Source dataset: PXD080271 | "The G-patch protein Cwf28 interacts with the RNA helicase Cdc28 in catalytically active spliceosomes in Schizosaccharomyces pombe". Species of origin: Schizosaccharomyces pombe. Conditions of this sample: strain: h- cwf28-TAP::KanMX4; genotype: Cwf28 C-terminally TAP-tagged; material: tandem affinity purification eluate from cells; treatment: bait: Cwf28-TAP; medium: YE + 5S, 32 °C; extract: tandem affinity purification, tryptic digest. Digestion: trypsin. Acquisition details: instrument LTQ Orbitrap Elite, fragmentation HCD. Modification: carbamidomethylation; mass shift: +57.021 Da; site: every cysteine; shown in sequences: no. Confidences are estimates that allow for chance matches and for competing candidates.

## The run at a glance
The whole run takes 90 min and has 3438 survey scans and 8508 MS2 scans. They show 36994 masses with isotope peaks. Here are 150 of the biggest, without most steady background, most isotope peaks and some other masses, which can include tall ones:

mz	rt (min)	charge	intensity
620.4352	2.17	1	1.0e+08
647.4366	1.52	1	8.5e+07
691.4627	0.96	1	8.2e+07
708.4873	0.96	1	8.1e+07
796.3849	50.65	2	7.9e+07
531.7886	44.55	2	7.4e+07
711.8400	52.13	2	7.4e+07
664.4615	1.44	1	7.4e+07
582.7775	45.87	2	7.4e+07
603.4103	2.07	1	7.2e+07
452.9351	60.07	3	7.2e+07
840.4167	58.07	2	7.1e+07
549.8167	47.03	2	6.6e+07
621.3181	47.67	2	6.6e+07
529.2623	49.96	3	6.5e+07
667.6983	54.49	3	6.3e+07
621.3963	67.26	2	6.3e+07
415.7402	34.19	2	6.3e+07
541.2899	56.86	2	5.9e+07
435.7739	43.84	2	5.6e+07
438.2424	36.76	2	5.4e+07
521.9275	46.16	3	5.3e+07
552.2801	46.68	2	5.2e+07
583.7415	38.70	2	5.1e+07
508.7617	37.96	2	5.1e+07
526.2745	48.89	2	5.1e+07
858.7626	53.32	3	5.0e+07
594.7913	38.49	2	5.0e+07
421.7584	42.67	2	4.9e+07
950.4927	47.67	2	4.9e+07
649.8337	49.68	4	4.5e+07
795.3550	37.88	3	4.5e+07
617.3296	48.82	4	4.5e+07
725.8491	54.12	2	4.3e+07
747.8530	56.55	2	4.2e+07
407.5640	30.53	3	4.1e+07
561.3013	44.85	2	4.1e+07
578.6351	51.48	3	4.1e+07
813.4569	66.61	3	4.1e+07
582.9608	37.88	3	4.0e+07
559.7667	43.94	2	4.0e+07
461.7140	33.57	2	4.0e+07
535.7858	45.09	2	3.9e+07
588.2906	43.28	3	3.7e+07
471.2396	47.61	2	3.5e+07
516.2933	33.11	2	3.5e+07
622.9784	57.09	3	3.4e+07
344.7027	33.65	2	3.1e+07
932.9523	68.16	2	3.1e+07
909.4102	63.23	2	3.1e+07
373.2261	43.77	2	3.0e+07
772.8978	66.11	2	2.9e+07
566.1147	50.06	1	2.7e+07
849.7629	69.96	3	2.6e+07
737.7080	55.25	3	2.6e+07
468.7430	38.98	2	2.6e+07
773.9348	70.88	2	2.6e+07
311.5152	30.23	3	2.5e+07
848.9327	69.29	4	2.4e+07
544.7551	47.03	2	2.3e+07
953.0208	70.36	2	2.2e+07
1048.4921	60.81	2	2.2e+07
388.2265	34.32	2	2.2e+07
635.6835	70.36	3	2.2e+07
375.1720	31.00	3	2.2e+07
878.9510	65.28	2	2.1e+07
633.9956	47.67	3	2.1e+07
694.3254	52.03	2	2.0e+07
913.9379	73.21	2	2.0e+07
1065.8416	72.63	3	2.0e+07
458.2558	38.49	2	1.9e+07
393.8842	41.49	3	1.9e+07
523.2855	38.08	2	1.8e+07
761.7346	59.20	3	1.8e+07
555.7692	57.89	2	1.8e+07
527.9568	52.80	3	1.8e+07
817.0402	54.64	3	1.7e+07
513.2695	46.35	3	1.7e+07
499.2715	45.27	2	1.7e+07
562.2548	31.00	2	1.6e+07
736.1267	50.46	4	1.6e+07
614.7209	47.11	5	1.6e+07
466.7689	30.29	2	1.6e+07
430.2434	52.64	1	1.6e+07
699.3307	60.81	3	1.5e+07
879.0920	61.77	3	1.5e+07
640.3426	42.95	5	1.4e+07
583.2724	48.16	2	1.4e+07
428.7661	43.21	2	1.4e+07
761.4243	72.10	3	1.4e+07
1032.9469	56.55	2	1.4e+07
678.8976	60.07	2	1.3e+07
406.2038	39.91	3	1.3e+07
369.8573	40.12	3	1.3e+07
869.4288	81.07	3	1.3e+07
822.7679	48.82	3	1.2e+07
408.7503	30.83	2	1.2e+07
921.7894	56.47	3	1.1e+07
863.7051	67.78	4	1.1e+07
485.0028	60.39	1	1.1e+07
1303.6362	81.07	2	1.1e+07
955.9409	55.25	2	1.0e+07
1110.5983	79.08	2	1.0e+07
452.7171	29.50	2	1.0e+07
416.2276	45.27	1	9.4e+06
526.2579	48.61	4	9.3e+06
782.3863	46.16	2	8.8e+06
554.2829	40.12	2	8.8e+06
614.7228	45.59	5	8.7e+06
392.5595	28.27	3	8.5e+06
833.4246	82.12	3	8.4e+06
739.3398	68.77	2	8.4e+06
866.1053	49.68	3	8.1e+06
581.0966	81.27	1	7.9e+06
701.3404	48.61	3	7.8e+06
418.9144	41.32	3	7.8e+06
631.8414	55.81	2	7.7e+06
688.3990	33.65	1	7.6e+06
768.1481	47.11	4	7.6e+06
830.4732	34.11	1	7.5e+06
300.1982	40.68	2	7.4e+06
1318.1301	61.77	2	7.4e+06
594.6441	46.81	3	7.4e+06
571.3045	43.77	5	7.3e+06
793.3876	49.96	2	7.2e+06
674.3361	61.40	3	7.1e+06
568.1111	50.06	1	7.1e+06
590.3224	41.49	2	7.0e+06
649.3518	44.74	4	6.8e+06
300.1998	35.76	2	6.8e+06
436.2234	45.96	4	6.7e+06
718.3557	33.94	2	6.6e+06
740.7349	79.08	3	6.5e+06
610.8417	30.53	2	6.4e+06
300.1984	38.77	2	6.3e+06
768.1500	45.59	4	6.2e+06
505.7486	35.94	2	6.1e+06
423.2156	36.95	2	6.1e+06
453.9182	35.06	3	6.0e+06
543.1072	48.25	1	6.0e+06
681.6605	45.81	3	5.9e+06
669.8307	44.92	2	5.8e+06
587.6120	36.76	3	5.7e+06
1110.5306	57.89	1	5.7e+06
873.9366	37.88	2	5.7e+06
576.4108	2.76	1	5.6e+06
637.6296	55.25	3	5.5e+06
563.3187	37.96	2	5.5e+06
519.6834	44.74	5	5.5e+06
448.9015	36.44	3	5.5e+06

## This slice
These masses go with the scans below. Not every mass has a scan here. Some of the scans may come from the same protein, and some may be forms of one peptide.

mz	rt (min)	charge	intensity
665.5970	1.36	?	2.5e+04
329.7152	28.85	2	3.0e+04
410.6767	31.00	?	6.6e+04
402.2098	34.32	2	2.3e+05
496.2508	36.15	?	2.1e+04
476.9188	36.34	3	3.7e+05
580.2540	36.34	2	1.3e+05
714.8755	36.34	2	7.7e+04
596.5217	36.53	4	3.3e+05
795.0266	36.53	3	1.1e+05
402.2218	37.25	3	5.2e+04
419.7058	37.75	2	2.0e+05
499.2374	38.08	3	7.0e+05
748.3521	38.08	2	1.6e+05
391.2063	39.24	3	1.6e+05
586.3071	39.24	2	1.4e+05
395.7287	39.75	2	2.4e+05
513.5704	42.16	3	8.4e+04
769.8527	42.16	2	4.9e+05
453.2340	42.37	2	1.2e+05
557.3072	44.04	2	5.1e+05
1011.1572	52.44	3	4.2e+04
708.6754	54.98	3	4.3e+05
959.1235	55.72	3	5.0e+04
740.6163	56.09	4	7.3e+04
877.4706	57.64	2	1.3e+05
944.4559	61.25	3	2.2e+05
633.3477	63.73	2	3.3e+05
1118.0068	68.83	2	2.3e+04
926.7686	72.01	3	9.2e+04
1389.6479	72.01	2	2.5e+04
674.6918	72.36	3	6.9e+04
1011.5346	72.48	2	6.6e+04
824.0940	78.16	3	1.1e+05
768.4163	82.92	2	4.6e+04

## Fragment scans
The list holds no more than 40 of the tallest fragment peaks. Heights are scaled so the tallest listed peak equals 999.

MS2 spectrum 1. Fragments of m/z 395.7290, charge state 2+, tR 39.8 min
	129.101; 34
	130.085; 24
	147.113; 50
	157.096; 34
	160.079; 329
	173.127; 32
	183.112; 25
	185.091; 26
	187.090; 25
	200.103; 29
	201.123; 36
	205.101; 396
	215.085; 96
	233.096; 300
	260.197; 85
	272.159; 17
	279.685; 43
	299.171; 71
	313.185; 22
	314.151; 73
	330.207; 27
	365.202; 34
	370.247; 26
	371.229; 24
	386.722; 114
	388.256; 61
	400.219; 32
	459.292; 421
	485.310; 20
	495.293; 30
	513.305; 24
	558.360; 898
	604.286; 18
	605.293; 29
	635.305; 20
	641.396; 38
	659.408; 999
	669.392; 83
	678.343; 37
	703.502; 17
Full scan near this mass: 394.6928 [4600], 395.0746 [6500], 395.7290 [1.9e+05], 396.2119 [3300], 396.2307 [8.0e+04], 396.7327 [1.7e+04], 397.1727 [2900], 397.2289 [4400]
Matched peaks: 147.113: y1+ +K; 260.197: y2+ +L; 388.256: y3+ +Q; 459.292: y4+ +A; 558.360: y5+ +V; 279.685: y5++; 659.408: y6+ +T; 330.207: y6++; 233.096: b2+ +MT; 129.101: y1-H2O+; 130.085: y1-NH3+; 370.247: y3-H2O+; 371.229: y3-NH3+; 641.396: y6-H2O+; 215.085: b2-H2O+; 314.151: b3-H2O+; 205.101: a2+; 386.722: precursor-H2O++; 173.127: internal TV-CO; 183.112: internal TV-H2O; 200.103: internal AQ; 201.123: internal TV; 272.159: internal TVA; 299.171: internal VAQ; 313.185: internal AQL; 400.219: internal TVAQ
Best candidate: MTVAQLK - 99%

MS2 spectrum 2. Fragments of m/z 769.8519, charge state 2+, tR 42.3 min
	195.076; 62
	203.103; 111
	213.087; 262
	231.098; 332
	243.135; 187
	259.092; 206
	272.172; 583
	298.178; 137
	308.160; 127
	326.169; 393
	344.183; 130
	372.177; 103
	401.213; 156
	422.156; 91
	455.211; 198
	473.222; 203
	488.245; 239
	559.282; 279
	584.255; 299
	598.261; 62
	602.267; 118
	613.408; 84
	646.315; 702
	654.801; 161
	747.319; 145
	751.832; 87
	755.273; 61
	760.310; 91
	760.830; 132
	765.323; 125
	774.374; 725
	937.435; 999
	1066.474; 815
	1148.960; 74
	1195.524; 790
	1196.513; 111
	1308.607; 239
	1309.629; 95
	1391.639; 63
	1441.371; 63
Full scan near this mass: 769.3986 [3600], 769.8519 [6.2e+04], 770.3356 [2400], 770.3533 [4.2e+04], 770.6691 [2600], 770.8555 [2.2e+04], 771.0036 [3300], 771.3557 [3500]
Matched peaks: 272.172: y2+ +PR; 401.213: y3+ +E; 488.245: y4+ +S; 559.282: y5+ +A; 646.315: y6+ +S; 774.374: y7+ +Q; 937.435: y8+ +Y; 1066.474: y9+ +E; 1195.524: y10+ +E; 598.261: y10++; 1308.607: y11+ +I; 654.801: y11++; 231.098: b2+ +ET; 344.183: b3+ +I; 473.222: b4+ +E; 602.267: b5+ +E; 765.323: b6+ +Y; 1391.639: y12-H2O+; 213.087: b2-H2O+; 326.169: b3-H2O+; 455.211: b4-H2O+; 584.255: b5-H2O+; 747.319: b6-H2O+; 203.103: a2+; 243.135: internal IE; 259.092: internal EE; 372.177: internal IEE; 422.156: internal EEY
Best candidate: ETIEEYQSASEPR - 99%

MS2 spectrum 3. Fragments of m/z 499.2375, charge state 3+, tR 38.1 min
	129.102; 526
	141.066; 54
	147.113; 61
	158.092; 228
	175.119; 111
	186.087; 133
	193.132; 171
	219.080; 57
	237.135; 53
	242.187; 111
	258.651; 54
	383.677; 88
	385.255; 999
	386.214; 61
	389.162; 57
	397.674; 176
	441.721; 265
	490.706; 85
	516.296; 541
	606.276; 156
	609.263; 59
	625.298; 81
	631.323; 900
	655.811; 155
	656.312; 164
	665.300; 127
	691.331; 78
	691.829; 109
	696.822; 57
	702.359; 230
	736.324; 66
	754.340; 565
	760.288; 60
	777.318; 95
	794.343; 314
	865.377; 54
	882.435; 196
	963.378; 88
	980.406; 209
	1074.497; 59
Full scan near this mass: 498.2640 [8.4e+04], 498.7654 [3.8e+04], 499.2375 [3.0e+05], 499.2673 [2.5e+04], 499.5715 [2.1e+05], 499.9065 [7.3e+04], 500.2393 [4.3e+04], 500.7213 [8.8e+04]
Matched peaks: 175.119: y1+ +R; 385.255: y3+ +PL; 193.132: y3++; 516.296: y4+ +M; 258.651: y4++; 631.323: y5+ +D; 702.359: y6+ +A; 1074.497: y9+ +ENE; 606.276: y10++ +H; 655.811: y11++ +V; 691.331: y12++ +A; 186.087: b2+ +NA; 665.300: b6+; 794.343: b7+ +E; 397.674: b7++; 865.377: b8+ +A; 980.406: b9+ +D; 490.706: b9++; 777.318: b7-NH3+; 389.162: b7-NH3++; 963.378: b9-NH3+; 158.092: a2+; 237.135: internal VH; 656.312: y11++ iso1; 691.829: y12++ iso1
Best candidate: NAVHENEADMPLR - 99%

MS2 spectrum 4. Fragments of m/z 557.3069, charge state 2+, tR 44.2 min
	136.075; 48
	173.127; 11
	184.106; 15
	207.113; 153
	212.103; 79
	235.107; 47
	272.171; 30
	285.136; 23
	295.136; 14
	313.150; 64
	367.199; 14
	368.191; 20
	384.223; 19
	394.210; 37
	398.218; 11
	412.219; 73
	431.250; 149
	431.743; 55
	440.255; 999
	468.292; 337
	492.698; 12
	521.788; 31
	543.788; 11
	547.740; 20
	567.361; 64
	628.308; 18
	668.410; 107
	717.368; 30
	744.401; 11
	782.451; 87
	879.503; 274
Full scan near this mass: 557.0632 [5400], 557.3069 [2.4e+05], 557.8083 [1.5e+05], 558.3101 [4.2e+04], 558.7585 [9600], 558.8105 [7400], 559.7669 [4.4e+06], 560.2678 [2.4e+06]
Matched peaks: 272.171: y2+ +PR; 468.292: y4+ +PV; 567.361: y5+ +V; 668.410: y6+ +T; 782.451: y7+ +N; 879.503: y8+ +P; 440.255: y8++; 521.788: y9++ +Y; 235.107: b2+ +AY; 431.250: y8-H2O++; 431.743: y8-NH3++; 628.308: b6-H2O+; 207.113: a2+; 184.106: internal PN-CO; 212.103: internal PN; 313.150: internal PNT; 412.219: internal PNTV; 136.075: imm(Y)
Best candidate: AYPNTVPVPR - 99%

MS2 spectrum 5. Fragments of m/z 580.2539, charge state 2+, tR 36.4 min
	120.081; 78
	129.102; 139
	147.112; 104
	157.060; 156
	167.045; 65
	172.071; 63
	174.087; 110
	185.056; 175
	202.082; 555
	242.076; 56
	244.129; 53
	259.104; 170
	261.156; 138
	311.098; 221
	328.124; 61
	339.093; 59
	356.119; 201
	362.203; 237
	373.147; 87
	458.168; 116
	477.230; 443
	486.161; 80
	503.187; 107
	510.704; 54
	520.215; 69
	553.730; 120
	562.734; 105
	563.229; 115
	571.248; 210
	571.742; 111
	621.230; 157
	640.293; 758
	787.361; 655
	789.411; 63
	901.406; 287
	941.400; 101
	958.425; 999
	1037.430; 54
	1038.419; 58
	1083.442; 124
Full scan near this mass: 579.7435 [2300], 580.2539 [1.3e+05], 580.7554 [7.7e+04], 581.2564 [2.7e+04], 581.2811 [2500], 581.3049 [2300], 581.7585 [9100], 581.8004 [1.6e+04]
Matched peaks: 147.112: y1+ +K; 261.156: y2+ +N; 362.203: y3+ +T; 477.230: y4+ +D; 640.293: y5+ +Y; 787.361: y6+ +F; 901.406: y7+ +N; 958.425: y8+ +G; 202.082: b2+ +SN; 259.104: b3+ +G; 373.147: b4+ +N; 520.215: b5+ +F; 129.102: y1-H2O+; 244.129: y2-NH3+; 941.400: y8-NH3+; 185.056: b2-NH3+; 242.076: b3-NH3+; 356.119: b4-NH3+; 503.187: b5-NH3+; 174.087: a2+; 571.248: precursor-H2O++; 571.742: precursor-NH3++; 172.071: internal NG; 120.081: imm(F)
Best candidate: SNGNFYDTNK - 99%

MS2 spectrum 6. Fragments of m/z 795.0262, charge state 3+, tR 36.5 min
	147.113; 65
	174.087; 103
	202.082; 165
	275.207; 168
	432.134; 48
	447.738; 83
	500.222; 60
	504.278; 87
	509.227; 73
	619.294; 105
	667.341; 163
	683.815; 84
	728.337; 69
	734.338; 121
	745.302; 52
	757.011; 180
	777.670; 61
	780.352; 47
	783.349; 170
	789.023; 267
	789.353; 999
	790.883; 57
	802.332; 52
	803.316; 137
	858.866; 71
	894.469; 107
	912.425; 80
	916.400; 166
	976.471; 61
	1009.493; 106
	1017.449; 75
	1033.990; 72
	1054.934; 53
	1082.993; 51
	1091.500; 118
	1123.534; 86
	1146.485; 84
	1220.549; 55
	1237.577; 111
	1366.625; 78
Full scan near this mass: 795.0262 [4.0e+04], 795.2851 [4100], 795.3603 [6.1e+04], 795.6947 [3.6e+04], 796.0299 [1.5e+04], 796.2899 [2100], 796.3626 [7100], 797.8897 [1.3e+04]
Matched peaks: 147.113: y1+ +K; 275.207: y2+ +K; 504.278: y4+ +ND; 667.341: y5+ +Y; 894.469: y7+ +NL; 447.738: y7++; 1009.493: y8+ +D; 1123.534: y9+ +N; 1237.577: y10+ +N; 619.294: y10++; 1366.625: y11+ +E; 683.815: y11++; 734.338: y12++ +T; 790.883: y13++ +L; 912.425: y15++ +DQ; 976.471: y16++ +K; 1033.990: y17++ +D; 1091.500: y18++ +D; 757.011: y19+++ +S; 202.082: b2+ +NS; 432.134: b4+ +DD; 803.316: b7+ +KDQ; 916.400: b8+ +L; 1017.449: b9+ +T; 509.227: b9++; 1146.485: b10+ +E; 745.302: b13++ +NND; 802.332: b14++ +N; 858.866: b15++ +L; 1054.934: b18++ +YND; 1220.549: y10-NH3+; 1082.993: y18-NH3++; 500.222: b9-H2O++; 174.087: a2+; 789.023: precursor-H2O+++; 789.353: precursor-NH3+++
Best candidate: NSDDKDQLTENNDNLYNDKK - 99%

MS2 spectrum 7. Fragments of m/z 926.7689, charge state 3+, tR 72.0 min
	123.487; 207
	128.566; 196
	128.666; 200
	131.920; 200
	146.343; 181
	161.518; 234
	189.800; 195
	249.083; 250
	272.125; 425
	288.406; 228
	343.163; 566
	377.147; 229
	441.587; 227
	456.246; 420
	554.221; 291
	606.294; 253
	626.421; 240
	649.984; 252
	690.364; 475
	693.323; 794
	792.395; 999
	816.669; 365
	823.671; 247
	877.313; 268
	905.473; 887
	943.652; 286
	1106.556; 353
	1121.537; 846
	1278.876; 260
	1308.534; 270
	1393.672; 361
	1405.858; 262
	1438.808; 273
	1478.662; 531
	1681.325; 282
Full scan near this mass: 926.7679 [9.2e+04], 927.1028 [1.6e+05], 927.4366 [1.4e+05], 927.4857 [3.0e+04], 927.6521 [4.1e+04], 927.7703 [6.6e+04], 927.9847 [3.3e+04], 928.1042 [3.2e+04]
Matched peaks: 606.294: y5+; 693.323: y6+ +S; 792.395: y7+ +V; 905.473: y8+ +L; 1121.537: y10+ +SE; 272.125: b3+ +GDV; 343.163: b4+ +A; 456.246: b5+ +L
Best candidate: GDVALNQSSNWQDELSELVSEQAMK - 90%

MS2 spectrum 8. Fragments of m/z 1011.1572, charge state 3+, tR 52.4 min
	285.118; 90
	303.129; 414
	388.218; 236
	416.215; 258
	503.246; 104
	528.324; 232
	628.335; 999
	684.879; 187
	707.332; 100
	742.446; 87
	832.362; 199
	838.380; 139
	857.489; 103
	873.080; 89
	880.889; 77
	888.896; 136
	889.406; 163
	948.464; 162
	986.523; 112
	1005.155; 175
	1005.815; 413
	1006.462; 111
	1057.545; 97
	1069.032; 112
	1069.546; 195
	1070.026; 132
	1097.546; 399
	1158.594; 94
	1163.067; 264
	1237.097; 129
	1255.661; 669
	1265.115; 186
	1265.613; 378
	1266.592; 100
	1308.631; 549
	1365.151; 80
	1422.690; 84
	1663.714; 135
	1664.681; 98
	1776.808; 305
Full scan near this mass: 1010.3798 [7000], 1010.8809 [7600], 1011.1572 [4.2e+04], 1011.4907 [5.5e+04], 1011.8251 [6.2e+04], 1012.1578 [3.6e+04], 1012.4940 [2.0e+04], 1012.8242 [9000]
Matched peaks: 528.324: y4+; 742.446: y6+ +TL; 857.489: y7+ +D; 986.523: y8+ +E; 1057.545: y9+ +A; 1158.594: y10+ +T; 1255.661: y11+ +P; 628.335: y11++; 684.879: y12++ +I; 1069.032: y18++; 1097.546: y19++ +G; 1163.067: y20++ +M; 1265.115: y22++ +GF; 1308.631: y23++ +S; 948.464: y25+++ +NI; 303.129: b3+ +STN; 416.215: b4+ +I; 503.246: b5+ +S; 707.332: b7+ +GF; 838.380: b8+ +M; 1663.714: b15+; 832.362: b15++; 1776.808: b16+ +I; 888.896: b16++; 1365.151: b25++; 285.118: b3-H2O+; 388.218: a4+; 1005.155: precursor-H2O+++; 889.406: b16++ iso1; 1265.613: y22++ iso1
Best candidate: STNISGFMGPQHQYDIPTAEDTLPQKR - 99%

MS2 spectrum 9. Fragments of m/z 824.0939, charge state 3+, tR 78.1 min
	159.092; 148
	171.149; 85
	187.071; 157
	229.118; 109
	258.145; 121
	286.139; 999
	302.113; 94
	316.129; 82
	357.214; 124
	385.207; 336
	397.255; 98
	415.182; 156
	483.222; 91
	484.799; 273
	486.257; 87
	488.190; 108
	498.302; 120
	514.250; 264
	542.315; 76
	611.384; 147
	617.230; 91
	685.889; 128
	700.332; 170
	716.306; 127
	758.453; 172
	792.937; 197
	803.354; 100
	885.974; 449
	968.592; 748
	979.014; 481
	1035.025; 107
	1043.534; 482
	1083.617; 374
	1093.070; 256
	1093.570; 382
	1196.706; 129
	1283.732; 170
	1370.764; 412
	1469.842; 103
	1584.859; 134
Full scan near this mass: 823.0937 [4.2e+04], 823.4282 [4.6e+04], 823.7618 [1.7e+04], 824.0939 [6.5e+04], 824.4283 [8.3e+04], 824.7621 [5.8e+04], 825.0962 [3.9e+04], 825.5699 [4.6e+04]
Matched peaks: 397.255: y3+ +HLK; 498.302: y4+ +T; 611.384: y5+ +L; 758.453: y6+ +F; 968.592: y8+ +PL; 484.799: y8++; 1083.617: y9+ +D; 542.315: y9++; 1196.706: y10+ +L; 1283.732: y11+ +S; 1370.764: y12+ +S; 685.889: y12++; 1469.842: y13+ +V; 1584.859: y14+ +D; 792.937: y14++; 885.974: y15++ +W; 979.014: y16++ +W; 1043.534: y17++ +E; 1093.070: y18++ +V; 187.071: b2+ +AD; 286.139: b3+ +V; 385.207: b4+ +V; 514.250: b5+ +E; 700.332: b6+ +W; 1035.025: y17-NH3++; 258.145: a3+; 357.214: a4+; 486.257: a5+; 229.118: internal VE; 302.113: internal WD; 316.129: internal EW; 488.190: internal WWD; 617.230: internal EWWD; 159.092: imm(W); 1093.570: y18++ iso1
Best candidate: ADVVEWWDVSSLDPLFLTHLK - 99%

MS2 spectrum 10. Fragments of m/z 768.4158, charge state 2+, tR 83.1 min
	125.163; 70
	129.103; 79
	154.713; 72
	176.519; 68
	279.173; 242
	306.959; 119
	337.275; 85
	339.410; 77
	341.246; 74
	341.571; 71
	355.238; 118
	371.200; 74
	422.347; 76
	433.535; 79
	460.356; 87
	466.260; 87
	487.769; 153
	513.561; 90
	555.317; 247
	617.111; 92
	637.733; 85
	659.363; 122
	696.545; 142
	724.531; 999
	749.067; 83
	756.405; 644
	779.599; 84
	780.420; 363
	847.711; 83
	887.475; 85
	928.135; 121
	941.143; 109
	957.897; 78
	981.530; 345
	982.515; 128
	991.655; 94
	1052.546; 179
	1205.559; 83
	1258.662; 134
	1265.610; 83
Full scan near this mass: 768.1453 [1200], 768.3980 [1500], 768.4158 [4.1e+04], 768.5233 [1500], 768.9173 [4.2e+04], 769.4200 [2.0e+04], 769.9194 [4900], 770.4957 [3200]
Matched peaks: 279.173: y2+ +LF; 659.363: y5+ +PPW; 756.405: y6+ +P; 981.530: y9+ +PGA; 1052.546: y10+ +A; 371.200: b4+; 555.317: b6+ +IA; 780.420: b9+ +PGA; 466.260: b5-H2O+; 355.238: internal ALGI
Best candidate: EALGIAPGAPPPWLF - 85%

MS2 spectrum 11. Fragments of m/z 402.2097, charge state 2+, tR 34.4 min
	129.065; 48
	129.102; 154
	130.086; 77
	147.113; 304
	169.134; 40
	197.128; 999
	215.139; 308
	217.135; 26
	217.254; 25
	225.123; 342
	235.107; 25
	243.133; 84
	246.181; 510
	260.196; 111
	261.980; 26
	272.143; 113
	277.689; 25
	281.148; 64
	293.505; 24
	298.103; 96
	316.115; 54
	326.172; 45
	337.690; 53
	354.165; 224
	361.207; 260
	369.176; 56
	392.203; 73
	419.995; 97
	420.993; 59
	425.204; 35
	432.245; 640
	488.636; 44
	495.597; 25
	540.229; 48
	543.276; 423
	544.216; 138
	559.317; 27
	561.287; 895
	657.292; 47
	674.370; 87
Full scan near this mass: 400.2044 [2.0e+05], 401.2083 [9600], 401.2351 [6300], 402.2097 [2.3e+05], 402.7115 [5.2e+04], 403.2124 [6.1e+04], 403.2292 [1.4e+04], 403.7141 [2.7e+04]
Matched peaks: 147.113: y1+ +K; 246.181: y2+ +V; 361.207: y3+ +D; 432.245: y4+ +A; 561.287: y5+ +E; 281.148: y5++; 674.370: y6+ +L; 337.690: y6++; 243.133: b2+ +EL; 129.102: y1-H2O+; 130.086: y1-NH3+; 543.276: y5-H2O+; 272.143: y5-H2O++; 225.123: b2-H2O+; 354.165: b3-H2O+; 425.204: b4-H2O+; 540.229: b5-H2O+; 215.139: a2+; 298.103: internal EAD-H2O; 316.115: internal EAD
Best candidate: ELEADVK - 99%

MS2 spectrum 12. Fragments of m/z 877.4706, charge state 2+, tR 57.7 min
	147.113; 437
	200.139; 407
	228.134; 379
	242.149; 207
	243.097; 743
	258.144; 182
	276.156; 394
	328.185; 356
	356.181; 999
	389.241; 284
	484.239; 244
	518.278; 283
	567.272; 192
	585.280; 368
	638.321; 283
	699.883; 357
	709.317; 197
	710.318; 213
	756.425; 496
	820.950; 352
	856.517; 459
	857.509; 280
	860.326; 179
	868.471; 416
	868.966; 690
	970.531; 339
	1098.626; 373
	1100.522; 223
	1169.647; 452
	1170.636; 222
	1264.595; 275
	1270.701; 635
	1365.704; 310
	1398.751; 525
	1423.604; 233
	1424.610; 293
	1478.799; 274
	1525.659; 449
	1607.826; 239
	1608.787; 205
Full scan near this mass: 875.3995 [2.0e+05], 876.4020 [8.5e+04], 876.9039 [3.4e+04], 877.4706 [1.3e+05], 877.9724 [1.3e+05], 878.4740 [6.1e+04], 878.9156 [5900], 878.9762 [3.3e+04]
Matched peaks: 147.113: y1+ +K; 276.156: y2+ +E; 389.241: y3+ +L; 518.278: y4+ +E; 856.517: y7+ +PLK; 1098.626: y9+ +QN; 1169.647: y10+ +A; 1270.701: y11+ +T; 1398.751: y12+ +Q; 699.883: y12++; 756.425: y13++ +I; 820.950: y14++ +E; 243.097: b2+ +(+42.01)-AE; 356.181: b3+ +I; 484.239: b4+ +Q; 585.280: b5+ +T; 1365.704: b12+; 1478.799: b13+ +L; 1607.826: b14+ +E; 258.144: y2-H2O+; 567.272: b5-H2O+; 638.321: b6-H2O+; 328.185: a3+; 868.471: precursor-H2O++; 868.966: precursor-NH3++; 242.149: internal IQ
Best candidate: (+42.01)-AEIQTAQNPLKELEK - 99%

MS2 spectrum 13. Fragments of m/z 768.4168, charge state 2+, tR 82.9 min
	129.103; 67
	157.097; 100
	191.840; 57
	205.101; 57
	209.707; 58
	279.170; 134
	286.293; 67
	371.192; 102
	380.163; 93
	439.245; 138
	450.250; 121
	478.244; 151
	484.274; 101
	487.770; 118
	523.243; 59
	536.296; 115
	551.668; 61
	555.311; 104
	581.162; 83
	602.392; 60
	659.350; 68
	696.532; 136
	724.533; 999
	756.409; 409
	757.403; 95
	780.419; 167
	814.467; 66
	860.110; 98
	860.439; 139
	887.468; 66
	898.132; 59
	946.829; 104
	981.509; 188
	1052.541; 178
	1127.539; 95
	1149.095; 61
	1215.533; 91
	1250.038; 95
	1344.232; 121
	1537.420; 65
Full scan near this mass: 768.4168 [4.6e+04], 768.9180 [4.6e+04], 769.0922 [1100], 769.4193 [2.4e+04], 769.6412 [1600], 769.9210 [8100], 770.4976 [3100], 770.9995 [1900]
Same precursor as scan 10 and at about the same time. The peaks in common include that scan's b4+, b6+, b9+, y2+, y5+, y6+, y9+ and y10+.
Matched peaks: 279.170: y2+ +LF; 659.350: y5+ +PPW; 756.409: y6+ +P; 981.509: y9+ +PGA; 1052.541: y10+ +A; 371.192: b4+; 484.274: b5+ +I; 555.311: b6+ +A; 780.419: b9+ +PGA; 478.244: internal PPPW
Best candidate: EALGIAPGAPPPWLF - 90%

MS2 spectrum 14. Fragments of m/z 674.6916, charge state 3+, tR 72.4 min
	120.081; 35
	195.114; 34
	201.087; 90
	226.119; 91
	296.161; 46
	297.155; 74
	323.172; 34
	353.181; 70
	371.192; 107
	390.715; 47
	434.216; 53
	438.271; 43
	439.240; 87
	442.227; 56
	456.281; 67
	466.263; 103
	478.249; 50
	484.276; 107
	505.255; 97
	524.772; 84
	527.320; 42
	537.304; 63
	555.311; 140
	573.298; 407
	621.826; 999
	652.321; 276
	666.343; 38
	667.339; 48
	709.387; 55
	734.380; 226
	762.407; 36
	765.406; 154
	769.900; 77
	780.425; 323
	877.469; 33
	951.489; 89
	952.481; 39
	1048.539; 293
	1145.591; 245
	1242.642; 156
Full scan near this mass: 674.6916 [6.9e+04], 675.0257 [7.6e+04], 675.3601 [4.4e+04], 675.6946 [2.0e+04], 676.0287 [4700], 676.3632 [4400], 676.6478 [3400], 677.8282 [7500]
Against scan 13, the neutral mass is about 486.23 Da heavier. Recurring here: that scan's b4+, b5+, b6+ and b9+. Moved by the same mass: scan 13's y2+ to 765.406 (y6+ here), y5+ to 1145.591 (y9+ here), y6+ to 1242.642 (y10+ here).
Matched peaks: 434.216: y3+ +MQR; 505.255: y4+ +A; 652.321: y5+ +F; 765.406: y6+ +L; 951.489: y7+ +W; 1048.539: y8+ +P; 524.772: y8++; 1145.591: y9+ +P; 573.298: y9++; 1242.642: y10+ +P; 621.826: y10++; 734.380: y13++ +PGA; 769.900: y14++ +A; 201.087: b2+ +EA; 371.192: b4+ +LG; 484.276: b5+ +I; 555.311: b6+ +A; 709.387: b8+ +PG; 780.425: b9+ +A; 877.469: b10+ +P; 296.161: b3-H2O+; 353.181: b4-H2O+; 466.263: b5-H2O+; 537.304: b6-H2O+; 762.407: b9-H2O+; 456.281: a5+; 527.320: a6+; 195.114: internal PP; 226.119: internal APG; 297.155: internal APGA; 323.172: internal PGAP; 120.081: imm(F)
Best candidate: EALGIAPGAPPPWLFAMQR - 99%

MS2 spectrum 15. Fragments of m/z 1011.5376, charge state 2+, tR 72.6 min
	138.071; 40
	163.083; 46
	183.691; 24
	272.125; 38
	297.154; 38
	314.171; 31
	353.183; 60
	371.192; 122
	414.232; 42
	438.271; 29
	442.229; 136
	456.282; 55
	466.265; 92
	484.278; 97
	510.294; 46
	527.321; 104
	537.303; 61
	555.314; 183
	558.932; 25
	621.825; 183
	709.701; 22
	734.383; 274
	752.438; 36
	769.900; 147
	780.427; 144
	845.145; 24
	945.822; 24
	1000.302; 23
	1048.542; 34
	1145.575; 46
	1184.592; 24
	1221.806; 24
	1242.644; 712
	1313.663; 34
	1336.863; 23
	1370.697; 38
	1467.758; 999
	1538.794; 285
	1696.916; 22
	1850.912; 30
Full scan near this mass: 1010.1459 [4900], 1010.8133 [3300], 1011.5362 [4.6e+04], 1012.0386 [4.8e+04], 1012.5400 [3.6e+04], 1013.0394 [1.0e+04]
The same neutral mass as scan 14, at another charge and at about the same time. Shared peaks include scan 14's b5+, b6+, b9+, y8+, y10+, y10++, y13++ and y14++.
Matched peaks: 1048.542: y8+; 1242.644: y10+ +PP; 621.825: y10++; 1370.697: y12+ +GA; 1467.758: y13+ +P; 734.383: y13++; 1538.794: y14+ +A; 769.900: y14++; 314.171: b3+ +EAL; 371.192: b4+ +G; 484.278: b5+ +I; 555.314: b6+ +A; 780.427: b9+ +PGA; 353.183: b4-H2O+; 466.265: b5-H2O+; 537.303: b6-H2O+; 456.282: a5+; 527.321: a6+; 297.154: internal APGA
Best candidate: EALGIAPGAPPPWLFAMQR - 99%

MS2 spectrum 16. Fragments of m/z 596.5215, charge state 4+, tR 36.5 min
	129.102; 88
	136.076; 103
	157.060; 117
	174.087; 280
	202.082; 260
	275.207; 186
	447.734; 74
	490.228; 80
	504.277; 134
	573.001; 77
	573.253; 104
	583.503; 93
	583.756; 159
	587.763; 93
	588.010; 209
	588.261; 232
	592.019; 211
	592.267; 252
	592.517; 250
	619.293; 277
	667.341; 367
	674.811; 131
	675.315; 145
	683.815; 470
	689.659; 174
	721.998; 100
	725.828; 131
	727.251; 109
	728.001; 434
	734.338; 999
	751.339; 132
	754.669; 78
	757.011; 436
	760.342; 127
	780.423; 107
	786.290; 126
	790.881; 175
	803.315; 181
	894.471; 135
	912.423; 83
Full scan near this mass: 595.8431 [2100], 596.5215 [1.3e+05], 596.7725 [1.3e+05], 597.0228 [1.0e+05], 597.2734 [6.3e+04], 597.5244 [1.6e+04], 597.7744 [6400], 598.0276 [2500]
Same neutral mass as scan 6, at another charge and at about the same time. The peaks in common include scan 6's y7+, y7++, y10++, y11++, y12++, y13++, y15++ and y19+++.
Matched peaks: 275.207: y2+ +KK; 504.277: y4+ +ND; 667.341: y5+ +Y; 780.423: y6+ +L; 894.471: y7+ +N; 447.734: y7++; 619.293: y10++ +NND; 683.815: y11++ +E; 734.338: y12++ +T; 790.881: y13++ +L; 912.423: y15++ +DQ; 689.659: y17+++ +DK; 728.001: y18+++ +D; 757.011: y19+++ +S; 202.082: b2+ +NS; 803.315: b7+; 129.102: y1-H2O+; 674.811: y11-H2O++; 725.828: y12-NH3++; 786.290: b7-NH3+; 174.087: a2+; 592.019: precursor-H2O++++; 592.267: precursor-NH3++++; 136.076: imm(Y); 592.517: precursor-NH3++++ iso1; 675.315: y11-H2O++ iso1
Best candidate: NSDDKDQLTENNDNLYNDKK - 99%

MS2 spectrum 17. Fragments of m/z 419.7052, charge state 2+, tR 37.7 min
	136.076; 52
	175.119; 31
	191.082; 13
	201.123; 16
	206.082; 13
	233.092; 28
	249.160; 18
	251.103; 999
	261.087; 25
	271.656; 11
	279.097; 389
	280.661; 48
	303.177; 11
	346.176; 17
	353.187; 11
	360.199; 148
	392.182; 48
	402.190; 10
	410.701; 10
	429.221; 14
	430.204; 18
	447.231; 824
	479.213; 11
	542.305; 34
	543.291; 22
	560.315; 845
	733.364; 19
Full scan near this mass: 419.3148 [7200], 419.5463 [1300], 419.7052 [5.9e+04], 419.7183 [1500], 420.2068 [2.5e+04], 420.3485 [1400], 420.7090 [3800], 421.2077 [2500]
Matched peaks: 175.119: y1+ +R; 303.177: y2+ +Q; 360.199: y3+ +G; 447.231: y4+ +S; 560.315: y5+ +L; 280.661: y5++; 279.097: b2+ +DY; 392.182: b3+ +L; 479.213: b4+ +S; 429.221: y4-H2O+; 430.204: y4-NH3+; 542.305: y5-H2O+; 543.291: y5-NH3+; 271.656: y5-H2O++; 353.187: y6-H2O++; 261.087: b2-H2O+; 251.103: a2+; 410.701: precursor-H2O++; 201.123: internal LS; 136.076: imm(Y)
Best candidate: DYLSGQR - 99%

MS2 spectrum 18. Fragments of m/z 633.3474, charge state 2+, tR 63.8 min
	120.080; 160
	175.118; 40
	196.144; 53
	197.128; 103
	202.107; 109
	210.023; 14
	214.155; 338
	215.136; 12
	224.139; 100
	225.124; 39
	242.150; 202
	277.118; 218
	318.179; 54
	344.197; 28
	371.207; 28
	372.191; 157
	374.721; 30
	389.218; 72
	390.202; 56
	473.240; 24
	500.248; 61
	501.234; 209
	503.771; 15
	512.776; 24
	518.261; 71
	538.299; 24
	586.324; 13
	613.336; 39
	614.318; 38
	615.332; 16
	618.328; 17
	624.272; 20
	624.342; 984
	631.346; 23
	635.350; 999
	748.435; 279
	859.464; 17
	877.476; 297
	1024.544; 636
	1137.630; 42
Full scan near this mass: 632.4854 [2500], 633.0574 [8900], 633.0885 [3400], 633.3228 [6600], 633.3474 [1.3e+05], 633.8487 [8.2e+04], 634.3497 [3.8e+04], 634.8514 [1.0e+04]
Matched peaks: 175.118: y1+ +R; 538.299: y4+ +SYI; 635.350: y5+ +P; 318.179: y5++; 748.435: y6+ +L; 374.721: y6++; 877.476: y7+ +E; 1024.544: y8+ +F; 512.776: y8++; 1137.630: y9+ +L; 242.150: b2+ +QL; 389.218: b3+ +F; 518.261: b4+ +E; 631.346: b5+ +L; 618.328: y5-NH3+; 859.464: y7-H2O+; 503.771: y8-H2O++; 224.139: b2-H2O+; 225.124: b2-NH3+; 371.207: b3-H2O+; 372.191: b3-NH3+; 500.248: b4-H2O+; 501.234: b4-NH3+; 613.336: b5-H2O+; 614.318: b5-NH3+; 214.155: a2+; 624.342: precursor-H2O++; 277.118: internal FE; 390.202: internal LFE; 120.080: imm(F)
Best candidate: QLFELPSYIR - 99%

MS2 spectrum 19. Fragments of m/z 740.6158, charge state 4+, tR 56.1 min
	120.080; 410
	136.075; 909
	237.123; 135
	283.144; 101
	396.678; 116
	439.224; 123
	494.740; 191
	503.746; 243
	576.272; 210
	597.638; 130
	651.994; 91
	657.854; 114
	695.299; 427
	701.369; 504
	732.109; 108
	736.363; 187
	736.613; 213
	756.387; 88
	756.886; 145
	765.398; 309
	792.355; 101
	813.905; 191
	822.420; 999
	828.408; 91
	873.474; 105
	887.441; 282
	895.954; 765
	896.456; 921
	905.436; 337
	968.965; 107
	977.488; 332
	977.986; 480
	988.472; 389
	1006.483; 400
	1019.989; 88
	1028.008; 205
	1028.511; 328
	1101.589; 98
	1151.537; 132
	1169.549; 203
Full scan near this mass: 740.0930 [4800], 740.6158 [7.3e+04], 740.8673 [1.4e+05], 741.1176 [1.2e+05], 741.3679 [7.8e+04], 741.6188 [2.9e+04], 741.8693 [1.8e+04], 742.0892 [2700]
Matched peaks: 873.474: y7+; 1101.589: y9+ +EV; 657.854: y11++ +NV; 701.369: y12++ +S; 765.398: y13++ +Q; 822.420: y14++ +N; 895.954: y15++ +F; 597.638: y15+++; 977.488: y16++ +Y; 651.994: y16+++; 1028.008: y17++ +T; 695.299: b6+; 792.355: b7+ +P; 396.678: b7++; 905.436: b8+ +L; 1006.483: b9+ +T; 503.746: b9++; 1169.549: b10+ +Y; 756.387: y13-H2O++; 756.886: y13-NH3++; 813.905: y14-NH3++; 968.965: y16-NH3++; 988.472: b9-H2O+; 494.740: b9-H2O++; 1151.537: b10-H2O+; 576.272: b10-H2O++; 736.363: precursor-NH3++++; 120.080: imm(F); 136.075: imm(Y); 736.613: precursor-NH3++++ iso1; 896.456: y15++ iso1; 977.986: y16++ iso1; 1028.511: y17++ iso1
Best candidate: EDLHAEPLTYFNQSNVEVDNVELRK - 90%

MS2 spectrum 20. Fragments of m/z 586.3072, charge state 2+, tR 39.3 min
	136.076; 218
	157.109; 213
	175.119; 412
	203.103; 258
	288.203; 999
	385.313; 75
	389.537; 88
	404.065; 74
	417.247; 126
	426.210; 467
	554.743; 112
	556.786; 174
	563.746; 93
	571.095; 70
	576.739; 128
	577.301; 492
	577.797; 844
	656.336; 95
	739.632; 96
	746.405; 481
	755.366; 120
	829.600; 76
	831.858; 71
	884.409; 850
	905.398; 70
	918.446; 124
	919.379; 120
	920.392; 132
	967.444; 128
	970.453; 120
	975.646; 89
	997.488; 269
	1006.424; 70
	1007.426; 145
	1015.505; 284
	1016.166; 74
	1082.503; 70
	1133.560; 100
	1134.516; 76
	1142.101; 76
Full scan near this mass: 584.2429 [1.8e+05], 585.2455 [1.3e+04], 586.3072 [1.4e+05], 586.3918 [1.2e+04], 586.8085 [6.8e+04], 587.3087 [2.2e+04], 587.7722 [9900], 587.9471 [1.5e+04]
Matched peaks: 175.119: y1+ +R; 288.203: y2+ +L; 417.247: y3+ +E; 746.405: y6+ +ISE; 918.446: y8+ +GD; 1015.505: y9+ +P; 426.210: b4+; 755.366: b7+ +ISE; 884.409: b8+ +E; 997.488: b9+ +L; 157.109: y1-H2O+; 577.301: precursor-H2O++; 577.797: precursor-NH3++
Best candidate: RPGDISEELR - 99%

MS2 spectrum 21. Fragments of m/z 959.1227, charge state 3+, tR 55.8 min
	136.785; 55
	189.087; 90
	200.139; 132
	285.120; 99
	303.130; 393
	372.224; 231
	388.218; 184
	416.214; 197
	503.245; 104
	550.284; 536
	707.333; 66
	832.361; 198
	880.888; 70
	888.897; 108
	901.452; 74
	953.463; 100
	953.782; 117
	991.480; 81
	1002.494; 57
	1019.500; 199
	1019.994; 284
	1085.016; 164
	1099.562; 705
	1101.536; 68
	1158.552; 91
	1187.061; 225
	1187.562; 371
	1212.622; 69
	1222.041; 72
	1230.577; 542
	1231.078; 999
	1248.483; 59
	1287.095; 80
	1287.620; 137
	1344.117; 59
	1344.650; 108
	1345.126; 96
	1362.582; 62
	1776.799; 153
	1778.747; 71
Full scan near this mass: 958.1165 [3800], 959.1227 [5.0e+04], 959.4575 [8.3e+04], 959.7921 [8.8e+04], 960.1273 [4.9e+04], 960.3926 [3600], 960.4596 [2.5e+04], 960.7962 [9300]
Relative to scan 8, the neutral mass is about 156.10 Da lighter. The peaks in common include scan 8's b3+, b4+, b5+, b7+, b15++, b16+ and b16++. Shifted by that mass, divided by the ion's charge: that scan's y4+ to 372.224 (y3+ here), y11+ to 1099.562 (y10+ here), y11++ to 550.284 (y10++ here), y19++ to 1019.500 (y18++ here), y20++ to 1085.016 (y19++ here).
Matched peaks: 372.224: y3+ +PQK; 1099.562: y10+; 550.284: y10++; 1019.500: y18++; 1085.016: y19++ +M; 1158.552: y20++ +F; 1187.061: y21++ +G; 1230.577: y22++ +S; 189.087: b2+ +ST; 303.130: b3+ +N; 416.214: b4+ +I; 503.245: b5+ +S; 707.333: b7+ +GF; 832.361: b15++; 1776.799: b16+ +I; 888.897: b16++; 285.120: b3-H2O+; 388.218: a4+; 1019.994: y18++ iso1; 1187.562: y21++ iso1; 1231.078: y22++ iso1
Best candidate: STNISGFMGPQHQYDIPTAEDTLPQK - 90%

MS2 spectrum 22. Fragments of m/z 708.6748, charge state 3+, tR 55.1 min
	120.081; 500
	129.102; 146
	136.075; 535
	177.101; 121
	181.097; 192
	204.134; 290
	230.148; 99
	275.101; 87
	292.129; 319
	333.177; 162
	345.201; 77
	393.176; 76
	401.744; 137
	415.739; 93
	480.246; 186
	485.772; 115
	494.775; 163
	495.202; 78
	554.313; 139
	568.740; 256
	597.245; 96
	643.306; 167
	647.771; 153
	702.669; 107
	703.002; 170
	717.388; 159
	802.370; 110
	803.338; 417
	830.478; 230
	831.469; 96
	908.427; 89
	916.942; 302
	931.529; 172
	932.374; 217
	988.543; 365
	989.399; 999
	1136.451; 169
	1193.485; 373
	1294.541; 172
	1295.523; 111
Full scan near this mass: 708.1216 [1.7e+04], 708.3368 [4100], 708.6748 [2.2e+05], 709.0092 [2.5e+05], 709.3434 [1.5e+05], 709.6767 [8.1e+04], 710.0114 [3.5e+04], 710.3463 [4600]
Matched peaks: 204.134: y2+ +GK; 333.177: y3+ +E; 480.246: y4+ +F; 643.306: y5+ +Y; 803.338: y6+ +C; 932.374: y7+ +E; 989.399: y8+ +G; 495.202: y8++; 1136.451: y9+ +F; 568.740: y9++; 1193.485: y10+ +G; 597.245: y10++; 1294.541: y11+ +T; 647.771: y11++; 802.370: y14++ +PVL; 916.942: y16++ +TK; 292.129: b2+ +YQ; 393.176: b3+ +T; 717.388: b6+ +KPV; 830.478: b7+ +L; 415.739: b7++; 931.529: b8+ +T; 988.543: b9+ +G; 494.775: b9++; 129.102: y1-H2O+; 908.427: y16-NH3++; 275.101: b2-NH3+; 485.772: b9-H2O++; 702.669: precursor-H2O+++; 703.002: precursor-NH3+++; 230.148: internal TK; 120.081: imm(F); 136.075: imm(Y)
Best candidate: YQTKPVLTGFGECYFEGK - 99%

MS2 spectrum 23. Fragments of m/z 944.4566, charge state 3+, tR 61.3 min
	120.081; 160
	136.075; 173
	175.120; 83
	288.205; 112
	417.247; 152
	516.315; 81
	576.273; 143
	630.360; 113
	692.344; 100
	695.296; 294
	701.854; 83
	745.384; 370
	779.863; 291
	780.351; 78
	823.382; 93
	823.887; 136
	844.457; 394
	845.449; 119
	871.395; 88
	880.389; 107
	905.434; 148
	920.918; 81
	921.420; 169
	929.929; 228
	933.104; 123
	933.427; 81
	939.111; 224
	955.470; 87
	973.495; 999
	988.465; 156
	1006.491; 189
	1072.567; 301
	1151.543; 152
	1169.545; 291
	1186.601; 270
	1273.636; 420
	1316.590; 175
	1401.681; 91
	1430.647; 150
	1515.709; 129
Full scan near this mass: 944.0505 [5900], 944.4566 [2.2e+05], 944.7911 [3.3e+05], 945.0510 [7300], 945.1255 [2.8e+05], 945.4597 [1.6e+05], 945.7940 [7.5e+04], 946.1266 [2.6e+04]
Compared with scan 19, the neutral mass is about 128.09 Da lighter. The peaks in common include scan 19's b6+, b8+, b9+ and b10+. Moved by the same mass: scan 19's y7+ to 745.384 (y6+ here), y9+ to 973.495 (y8+ here).
Matched peaks: 175.120: y1+ +R; 288.205: y2+ +L; 417.247: y3+ +E; 516.315: y4+ +V; 630.360: y5+ +N; 745.384: y6+ +D; 844.457: y7+ +V; 973.495: y8+ +E; 1072.567: y9+ +V; 1186.601: y10+ +N; 1273.636: y11+ +S; 1401.681: y12+ +Q; 695.296: b6+; 905.434: b8+ +PL; 1006.491: b9+ +T; 1169.545: b10+ +Y; 1316.590: b11+ +F; 1430.647: b12+ +N; 779.863: b13++ +Q; 823.382: b14++ +S; 880.389: b15++ +N; 929.929: b16++ +V; 955.470: y8-H2O+; 692.344: y12-H2O++; 988.465: b9-H2O+; 1151.543: b10-H2O+; 576.273: b10-H2O++; 871.395: b15-H2O++; 920.918: b16-H2O++; 921.420: b16-NH3++; 120.081: imm(F); 136.075: imm(Y); 823.887: b14++ iso1
Best candidate: EDLHAEPLTYFNQSNVEVDNVELR - 99%

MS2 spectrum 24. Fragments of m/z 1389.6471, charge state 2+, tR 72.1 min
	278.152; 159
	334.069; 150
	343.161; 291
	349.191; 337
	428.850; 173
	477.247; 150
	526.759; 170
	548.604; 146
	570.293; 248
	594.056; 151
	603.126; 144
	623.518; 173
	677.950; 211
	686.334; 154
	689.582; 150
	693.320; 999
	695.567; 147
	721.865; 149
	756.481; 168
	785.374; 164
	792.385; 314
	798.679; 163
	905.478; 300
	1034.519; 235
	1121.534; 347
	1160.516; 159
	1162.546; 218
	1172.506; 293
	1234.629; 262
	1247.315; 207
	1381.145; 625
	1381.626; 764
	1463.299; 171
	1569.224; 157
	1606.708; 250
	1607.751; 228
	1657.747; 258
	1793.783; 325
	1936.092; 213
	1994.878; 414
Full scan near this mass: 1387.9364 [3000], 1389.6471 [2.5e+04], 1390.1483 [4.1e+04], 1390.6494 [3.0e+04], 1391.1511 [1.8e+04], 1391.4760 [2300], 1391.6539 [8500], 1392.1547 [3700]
Same neutral mass as scan 7, in a different charge state and at about the same time. Shared peaks include that scan's b4+, y6+, y7+, y8+ and y10+.
Matched peaks: 278.152: y2+ +MK; 349.191: y3+ +A; 477.247: y4+ +Q; 693.320: y6+ +SE; 792.385: y7+ +V; 905.478: y8+ +L; 1034.519: y9+ +E; 1121.534: y10+ +S; 1234.629: y11+ +L; 343.161: b4+; 570.293: b6+ +LN; 785.374: b8+ +QS; 1657.747: b15+; 1381.145: precursor-NH3++
Best candidate: GDVALNQSSNWQDELSELVSEQAMK - 99%

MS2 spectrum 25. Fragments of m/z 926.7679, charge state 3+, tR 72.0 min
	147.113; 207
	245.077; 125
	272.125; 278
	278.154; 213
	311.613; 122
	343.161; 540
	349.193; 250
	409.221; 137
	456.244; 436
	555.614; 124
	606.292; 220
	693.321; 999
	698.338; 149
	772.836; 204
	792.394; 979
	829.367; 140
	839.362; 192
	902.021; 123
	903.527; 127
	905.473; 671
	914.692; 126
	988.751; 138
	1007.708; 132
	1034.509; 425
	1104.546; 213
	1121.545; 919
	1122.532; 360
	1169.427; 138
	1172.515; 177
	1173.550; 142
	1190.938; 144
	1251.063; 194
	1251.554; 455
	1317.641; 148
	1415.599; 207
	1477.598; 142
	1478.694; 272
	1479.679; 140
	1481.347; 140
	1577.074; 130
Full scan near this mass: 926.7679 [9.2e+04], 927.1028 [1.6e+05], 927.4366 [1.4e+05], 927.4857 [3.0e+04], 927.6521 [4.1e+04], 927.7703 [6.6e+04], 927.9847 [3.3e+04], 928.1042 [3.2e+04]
The same neutral mass as scan 24, at another charge and at about the same time. The peaks in common include scan 24's b4+, y2+, y3+, y6+, y7+, y8+, y9+ and y10+.
Matched peaks: 147.113: y1+ +K; 278.154: y2+ +M; 349.193: y3+ +A; 606.292: y5+ +EQ; 693.321: y6+ +S; 792.394: y7+ +V; 905.473: y8+ +L; 1034.509: y9+ +E; 1121.545: y10+ +S; 1478.694: y13+ +DEL; 272.125: b3+ +GDV; 343.161: b4+ +A; 456.244: b5+ +L; 698.338: b7+ +NQ; 1172.515: b11+; 1415.599: b13+ +QD; 245.077: internal DE
Best candidate: GDVALNQSSNWQDELSELVSEQAMK - 99%

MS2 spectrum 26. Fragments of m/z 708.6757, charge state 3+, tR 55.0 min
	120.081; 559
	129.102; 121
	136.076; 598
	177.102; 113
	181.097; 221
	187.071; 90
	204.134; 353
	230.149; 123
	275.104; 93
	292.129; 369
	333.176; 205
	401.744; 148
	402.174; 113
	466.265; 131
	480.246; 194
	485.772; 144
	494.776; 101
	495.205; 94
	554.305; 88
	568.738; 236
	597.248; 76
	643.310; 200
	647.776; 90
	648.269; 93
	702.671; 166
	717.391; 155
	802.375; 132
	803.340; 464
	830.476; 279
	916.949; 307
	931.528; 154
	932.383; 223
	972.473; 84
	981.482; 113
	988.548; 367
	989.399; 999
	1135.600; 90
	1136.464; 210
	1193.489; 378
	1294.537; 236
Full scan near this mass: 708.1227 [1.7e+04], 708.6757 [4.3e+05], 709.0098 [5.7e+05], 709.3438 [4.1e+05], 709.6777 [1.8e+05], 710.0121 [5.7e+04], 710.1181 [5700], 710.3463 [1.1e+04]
The same precursor as scan 22 and at about the same time. The peaks in common include scan 22's y9+, y9++, y10+, y10++, y11+, y11++, y14++ and y16++.
Matched peaks: 204.134: y2+ +GK; 333.176: y3+ +E; 480.246: y4+ +F; 643.310: y5+ +Y; 803.340: y6+ +C; 402.174: y6++; 932.383: y7+ +E; 989.399: y8+ +G; 495.205: y8++; 1136.464: y9+ +F; 568.738: y9++; 1193.489: y10+ +G; 597.248: y10++; 1294.537: y11+ +T; 647.776: y11++; 802.375: y14++ +PVL; 916.949: y16++ +TK; 292.129: b2+ +YQ; 717.391: b6+; 830.476: b7+ +L; 931.528: b8+ +T; 466.265: b8++; 988.548: b9+ +G; 494.776: b9++; 1135.600: b10+ +F; 129.102: y1-H2O+; 972.473: y17-NH3++; 275.104: b2-NH3+; 485.772: b9-H2O++; 702.671: precursor-H2O+++; 187.071: internal GE; 230.149: internal TK; 120.081: imm(F); 136.076: imm(Y)
Best candidate: YQTKPVLTGFGECYFEGK - 99%

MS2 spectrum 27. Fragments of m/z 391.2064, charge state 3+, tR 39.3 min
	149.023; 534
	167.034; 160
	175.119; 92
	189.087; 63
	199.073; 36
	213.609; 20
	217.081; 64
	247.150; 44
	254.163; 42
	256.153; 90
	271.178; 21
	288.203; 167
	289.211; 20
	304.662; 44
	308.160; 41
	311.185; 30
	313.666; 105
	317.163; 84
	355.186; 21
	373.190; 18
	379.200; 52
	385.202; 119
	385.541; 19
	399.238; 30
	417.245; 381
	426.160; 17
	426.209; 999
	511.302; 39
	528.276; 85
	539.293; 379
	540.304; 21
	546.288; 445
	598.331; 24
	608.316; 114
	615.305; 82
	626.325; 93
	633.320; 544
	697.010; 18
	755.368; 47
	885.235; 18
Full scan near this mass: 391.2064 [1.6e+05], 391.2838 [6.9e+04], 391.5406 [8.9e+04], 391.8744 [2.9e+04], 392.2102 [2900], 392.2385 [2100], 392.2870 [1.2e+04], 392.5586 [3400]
The same neutral mass as scan 20, at another charge and at about the same time. Recurring here: scan 20's b4+, b7+, y1+, y2+ and y3+.
Matched peaks: 175.119: y1+ +R; 288.203: y2+ +L; 417.245: y3+ +E; 546.288: y4+ +E; 633.320: y5+ +S; 317.163: y5++; 254.163: b2+ +RP; 311.185: b3+ +G; 426.209: b4+ +D; 213.609: b4++; 539.293: b5+ +I; 626.325: b6+ +S; 313.666: b6++; 755.368: b7+ +E; 271.178: y2-NH3+; 399.238: y3-H2O+; 528.276: y4-H2O+; 615.305: y5-H2O+; 308.160: y5-H2O++; 608.316: b6-H2O+; 304.662: b6-H2O++; 511.302: a5+; 598.331: a6+; 385.202: precursor-H2O+++; 189.087: internal SE-CO; 199.073: internal SE-H2O; 217.081: internal SE
Best candidate: RPGDISEELR - 99%

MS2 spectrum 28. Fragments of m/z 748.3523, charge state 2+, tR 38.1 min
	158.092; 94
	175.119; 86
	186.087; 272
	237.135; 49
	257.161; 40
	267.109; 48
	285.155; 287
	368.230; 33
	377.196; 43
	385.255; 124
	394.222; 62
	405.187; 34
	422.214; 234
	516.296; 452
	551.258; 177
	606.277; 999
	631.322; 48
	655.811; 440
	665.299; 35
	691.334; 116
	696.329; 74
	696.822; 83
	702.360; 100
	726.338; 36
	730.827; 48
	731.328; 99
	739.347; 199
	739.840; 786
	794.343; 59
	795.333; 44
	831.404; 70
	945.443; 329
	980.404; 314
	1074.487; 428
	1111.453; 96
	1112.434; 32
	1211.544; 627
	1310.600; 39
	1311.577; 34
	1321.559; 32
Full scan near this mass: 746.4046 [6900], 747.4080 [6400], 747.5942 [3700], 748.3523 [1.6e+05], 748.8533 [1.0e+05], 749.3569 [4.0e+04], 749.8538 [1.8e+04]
Same neutral mass as scan 3, at another charge and at about the same time. Shared peaks include that scan's y3+, y4+, y5+, y6+, y9+, y10++, y11++ and y12++.
Matched peaks: 175.119: y1+ +R; 385.255: y3+ +PL; 516.296: y4+ +M; 631.322: y5+ +D; 702.360: y6+ +A; 831.404: y7+ +E; 945.443: y8+ +N; 1074.487: y9+ +E; 1211.544: y10+ +H; 606.277: y10++; 655.811: y11++ +V; 691.334: y12++ +A; 186.087: b2+ +NA; 285.155: b3+ +V; 422.214: b4+ +H; 551.258: b5+ +E; 665.299: b6+ +N; 794.343: b7+ +E; 980.404: b9+ +AD; 1111.453: b10+ +M; 368.230: y3-NH3+; 405.187: b4-NH3+; 158.092: a2+; 257.161: a3+; 394.222: a4+; 739.347: precursor-H2O++; 739.840: precursor-NH3++; 237.135: internal VH; 267.109: internal HE
Best candidate: NAVHENEADMPLR - 99%

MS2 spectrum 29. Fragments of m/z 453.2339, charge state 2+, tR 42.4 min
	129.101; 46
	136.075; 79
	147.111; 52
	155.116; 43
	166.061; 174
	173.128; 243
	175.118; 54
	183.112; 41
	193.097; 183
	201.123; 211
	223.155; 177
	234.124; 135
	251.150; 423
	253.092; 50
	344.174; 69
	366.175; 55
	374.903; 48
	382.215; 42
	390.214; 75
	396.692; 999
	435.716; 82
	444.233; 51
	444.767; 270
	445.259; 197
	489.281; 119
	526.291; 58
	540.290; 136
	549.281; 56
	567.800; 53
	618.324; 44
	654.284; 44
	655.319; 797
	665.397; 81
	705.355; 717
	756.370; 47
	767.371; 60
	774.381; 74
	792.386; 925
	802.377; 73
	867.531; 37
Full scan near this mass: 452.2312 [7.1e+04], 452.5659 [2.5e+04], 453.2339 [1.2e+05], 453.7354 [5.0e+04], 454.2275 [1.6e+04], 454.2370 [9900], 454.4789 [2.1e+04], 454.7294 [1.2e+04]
Matched peaks: 175.118: y1+ +R; 540.290: y4+ +AFF; 655.319: y5+ +D; 792.386: y6+ +H; 396.692: y6++; 251.150: b2+ +LH; 366.175: b3+ +D; 223.155: a2+; 444.233: precursor-H2O++; 253.092: internal HD
Best candidate: LHDAFFR - 95%
Probably mixed in: LSSEVGWK, charge 2, m/z 453.24; its peaks: 147.111: y1+; 201.123: b2+; 390.214: y3+; 489.281: y4+; 618.324: y5+; 705.355: y6+

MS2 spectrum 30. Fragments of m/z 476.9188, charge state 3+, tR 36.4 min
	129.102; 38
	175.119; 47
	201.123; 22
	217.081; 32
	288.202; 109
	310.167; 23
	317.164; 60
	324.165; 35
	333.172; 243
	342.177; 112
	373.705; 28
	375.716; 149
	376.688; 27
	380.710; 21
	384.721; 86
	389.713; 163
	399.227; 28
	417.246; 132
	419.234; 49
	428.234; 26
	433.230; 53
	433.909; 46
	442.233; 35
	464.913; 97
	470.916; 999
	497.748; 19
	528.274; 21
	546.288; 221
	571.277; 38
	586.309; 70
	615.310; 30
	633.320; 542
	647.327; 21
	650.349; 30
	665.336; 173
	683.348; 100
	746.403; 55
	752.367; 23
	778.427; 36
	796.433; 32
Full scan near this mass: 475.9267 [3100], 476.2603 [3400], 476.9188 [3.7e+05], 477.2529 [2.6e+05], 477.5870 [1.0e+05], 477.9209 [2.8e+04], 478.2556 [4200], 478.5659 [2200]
Compared with scan 20, this peptide measures about 257.13 Da heavier. The peaks in common include scan 20's y1+, y2+, y3+ and y6+. Moved by the same mass: that scan's b4+ to 683.348 (b6+ here).
Matched peaks: 175.119: y1+ +R; 288.202: y2+ +L; 417.246: y3+ +E; 546.288: y4+ +E; 633.320: y5+ +S; 317.164: y5++; 746.403: y6+ +I; 373.705: y6++; 586.309: y10++; 650.349: y11++ +K; 683.348: b6+; 342.177: b6++; 796.433: b7+ +I; 442.233: b8++ +S; 571.277: b10++ +EE; 528.274: y4-H2O+; 615.310: y5-H2O+; 665.336: b6-H2O+; 333.172: b6-H2O++; 778.427: b7-H2O+; 389.713: b7-H2O++; 433.230: b8-H2O++; 497.748: b9-H2O++; 470.916: precursor-H2O+++; 201.123: internal IS; 217.081: internal SE
Best candidate: EKRPGDISEELR - 99%

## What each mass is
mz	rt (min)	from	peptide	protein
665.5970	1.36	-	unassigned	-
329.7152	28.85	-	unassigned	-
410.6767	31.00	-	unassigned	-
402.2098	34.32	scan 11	ELEADVK	sap145
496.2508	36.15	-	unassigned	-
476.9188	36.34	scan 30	EKRPGDISEELR	sap145
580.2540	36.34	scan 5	SNGNFYDTNK	sap145
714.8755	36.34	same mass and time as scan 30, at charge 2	EKRPGDISEELR	sap145
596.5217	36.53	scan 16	NSDDKDQLTENNDNLYNDKK	sap145
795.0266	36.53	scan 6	NSDDKDQLTENNDNLYNDKK	sap145
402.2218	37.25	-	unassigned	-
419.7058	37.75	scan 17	DYLSGQR	sap145
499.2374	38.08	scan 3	NAVHENEADMPLR	sap145
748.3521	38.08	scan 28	NAVHENEADMPLR	sap145
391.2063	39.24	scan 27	RPGDISEELR	sap145
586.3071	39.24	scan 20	RPGDISEELR	sap145
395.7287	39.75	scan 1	MTVAQLK	sap145
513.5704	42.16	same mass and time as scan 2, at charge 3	ETIEEYQSASEPR	sap145
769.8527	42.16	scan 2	ETIEEYQSASEPR	sap145
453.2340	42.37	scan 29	LHDAFFR	sap145
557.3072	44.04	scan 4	AYPNTVPVPR	sap145
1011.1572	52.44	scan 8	STNISGFMGPQHQYDIPTAEDTLPQKR	sap145
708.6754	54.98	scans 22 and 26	YQTKPVLTGFGECYFEGK	sap145
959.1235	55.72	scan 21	STNISGFMGPQHQYDIPTAEDTLPQK	sap145
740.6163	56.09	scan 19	EDLHAEPLTYFNQSNVEVDNVELRK	sap145
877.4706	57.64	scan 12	(+42.01)-AEIQTAQNPLKELEK	sap145
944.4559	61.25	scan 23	EDLHAEPLTYFNQSNVEVDNVELR	sap145
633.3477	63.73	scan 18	QLFELPSYIR	sap145
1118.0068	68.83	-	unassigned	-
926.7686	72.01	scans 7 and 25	GDVALNQSSNWQDELSELVSEQAMK	sap145
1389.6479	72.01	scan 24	GDVALNQSSNWQDELSELVSEQAMK	sap145
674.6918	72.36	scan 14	EALGIAPGAPPPWLFAMQR	sap145
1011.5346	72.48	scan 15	EALGIAPGAPPPWLFAMQR	sap145
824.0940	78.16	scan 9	ADVVEWWDVSSLDPLFLTHLK	sap145
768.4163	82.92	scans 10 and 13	EALGIAPGAPPPWLF	sap145

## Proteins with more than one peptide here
- Scans 1, 2, 3, 4, 5, 6, 7, 8, 9, 10, 11, 12, 13, 14, 15, 16, 17, 18, 19, 20, 21, 22, 23, 24, 25, 26, 27, 28, 29 and 30: 22 peptides of Pre-mRNA-splicing factor sap145 (sap145, Q9UUI3). These scans cover residues 2-16, 55-84, 171-177, 183-213, 220-226, 231-240, 249-261, 282-344, 444-456, 460-484, 505-531 and 543-567 of its 585 residues.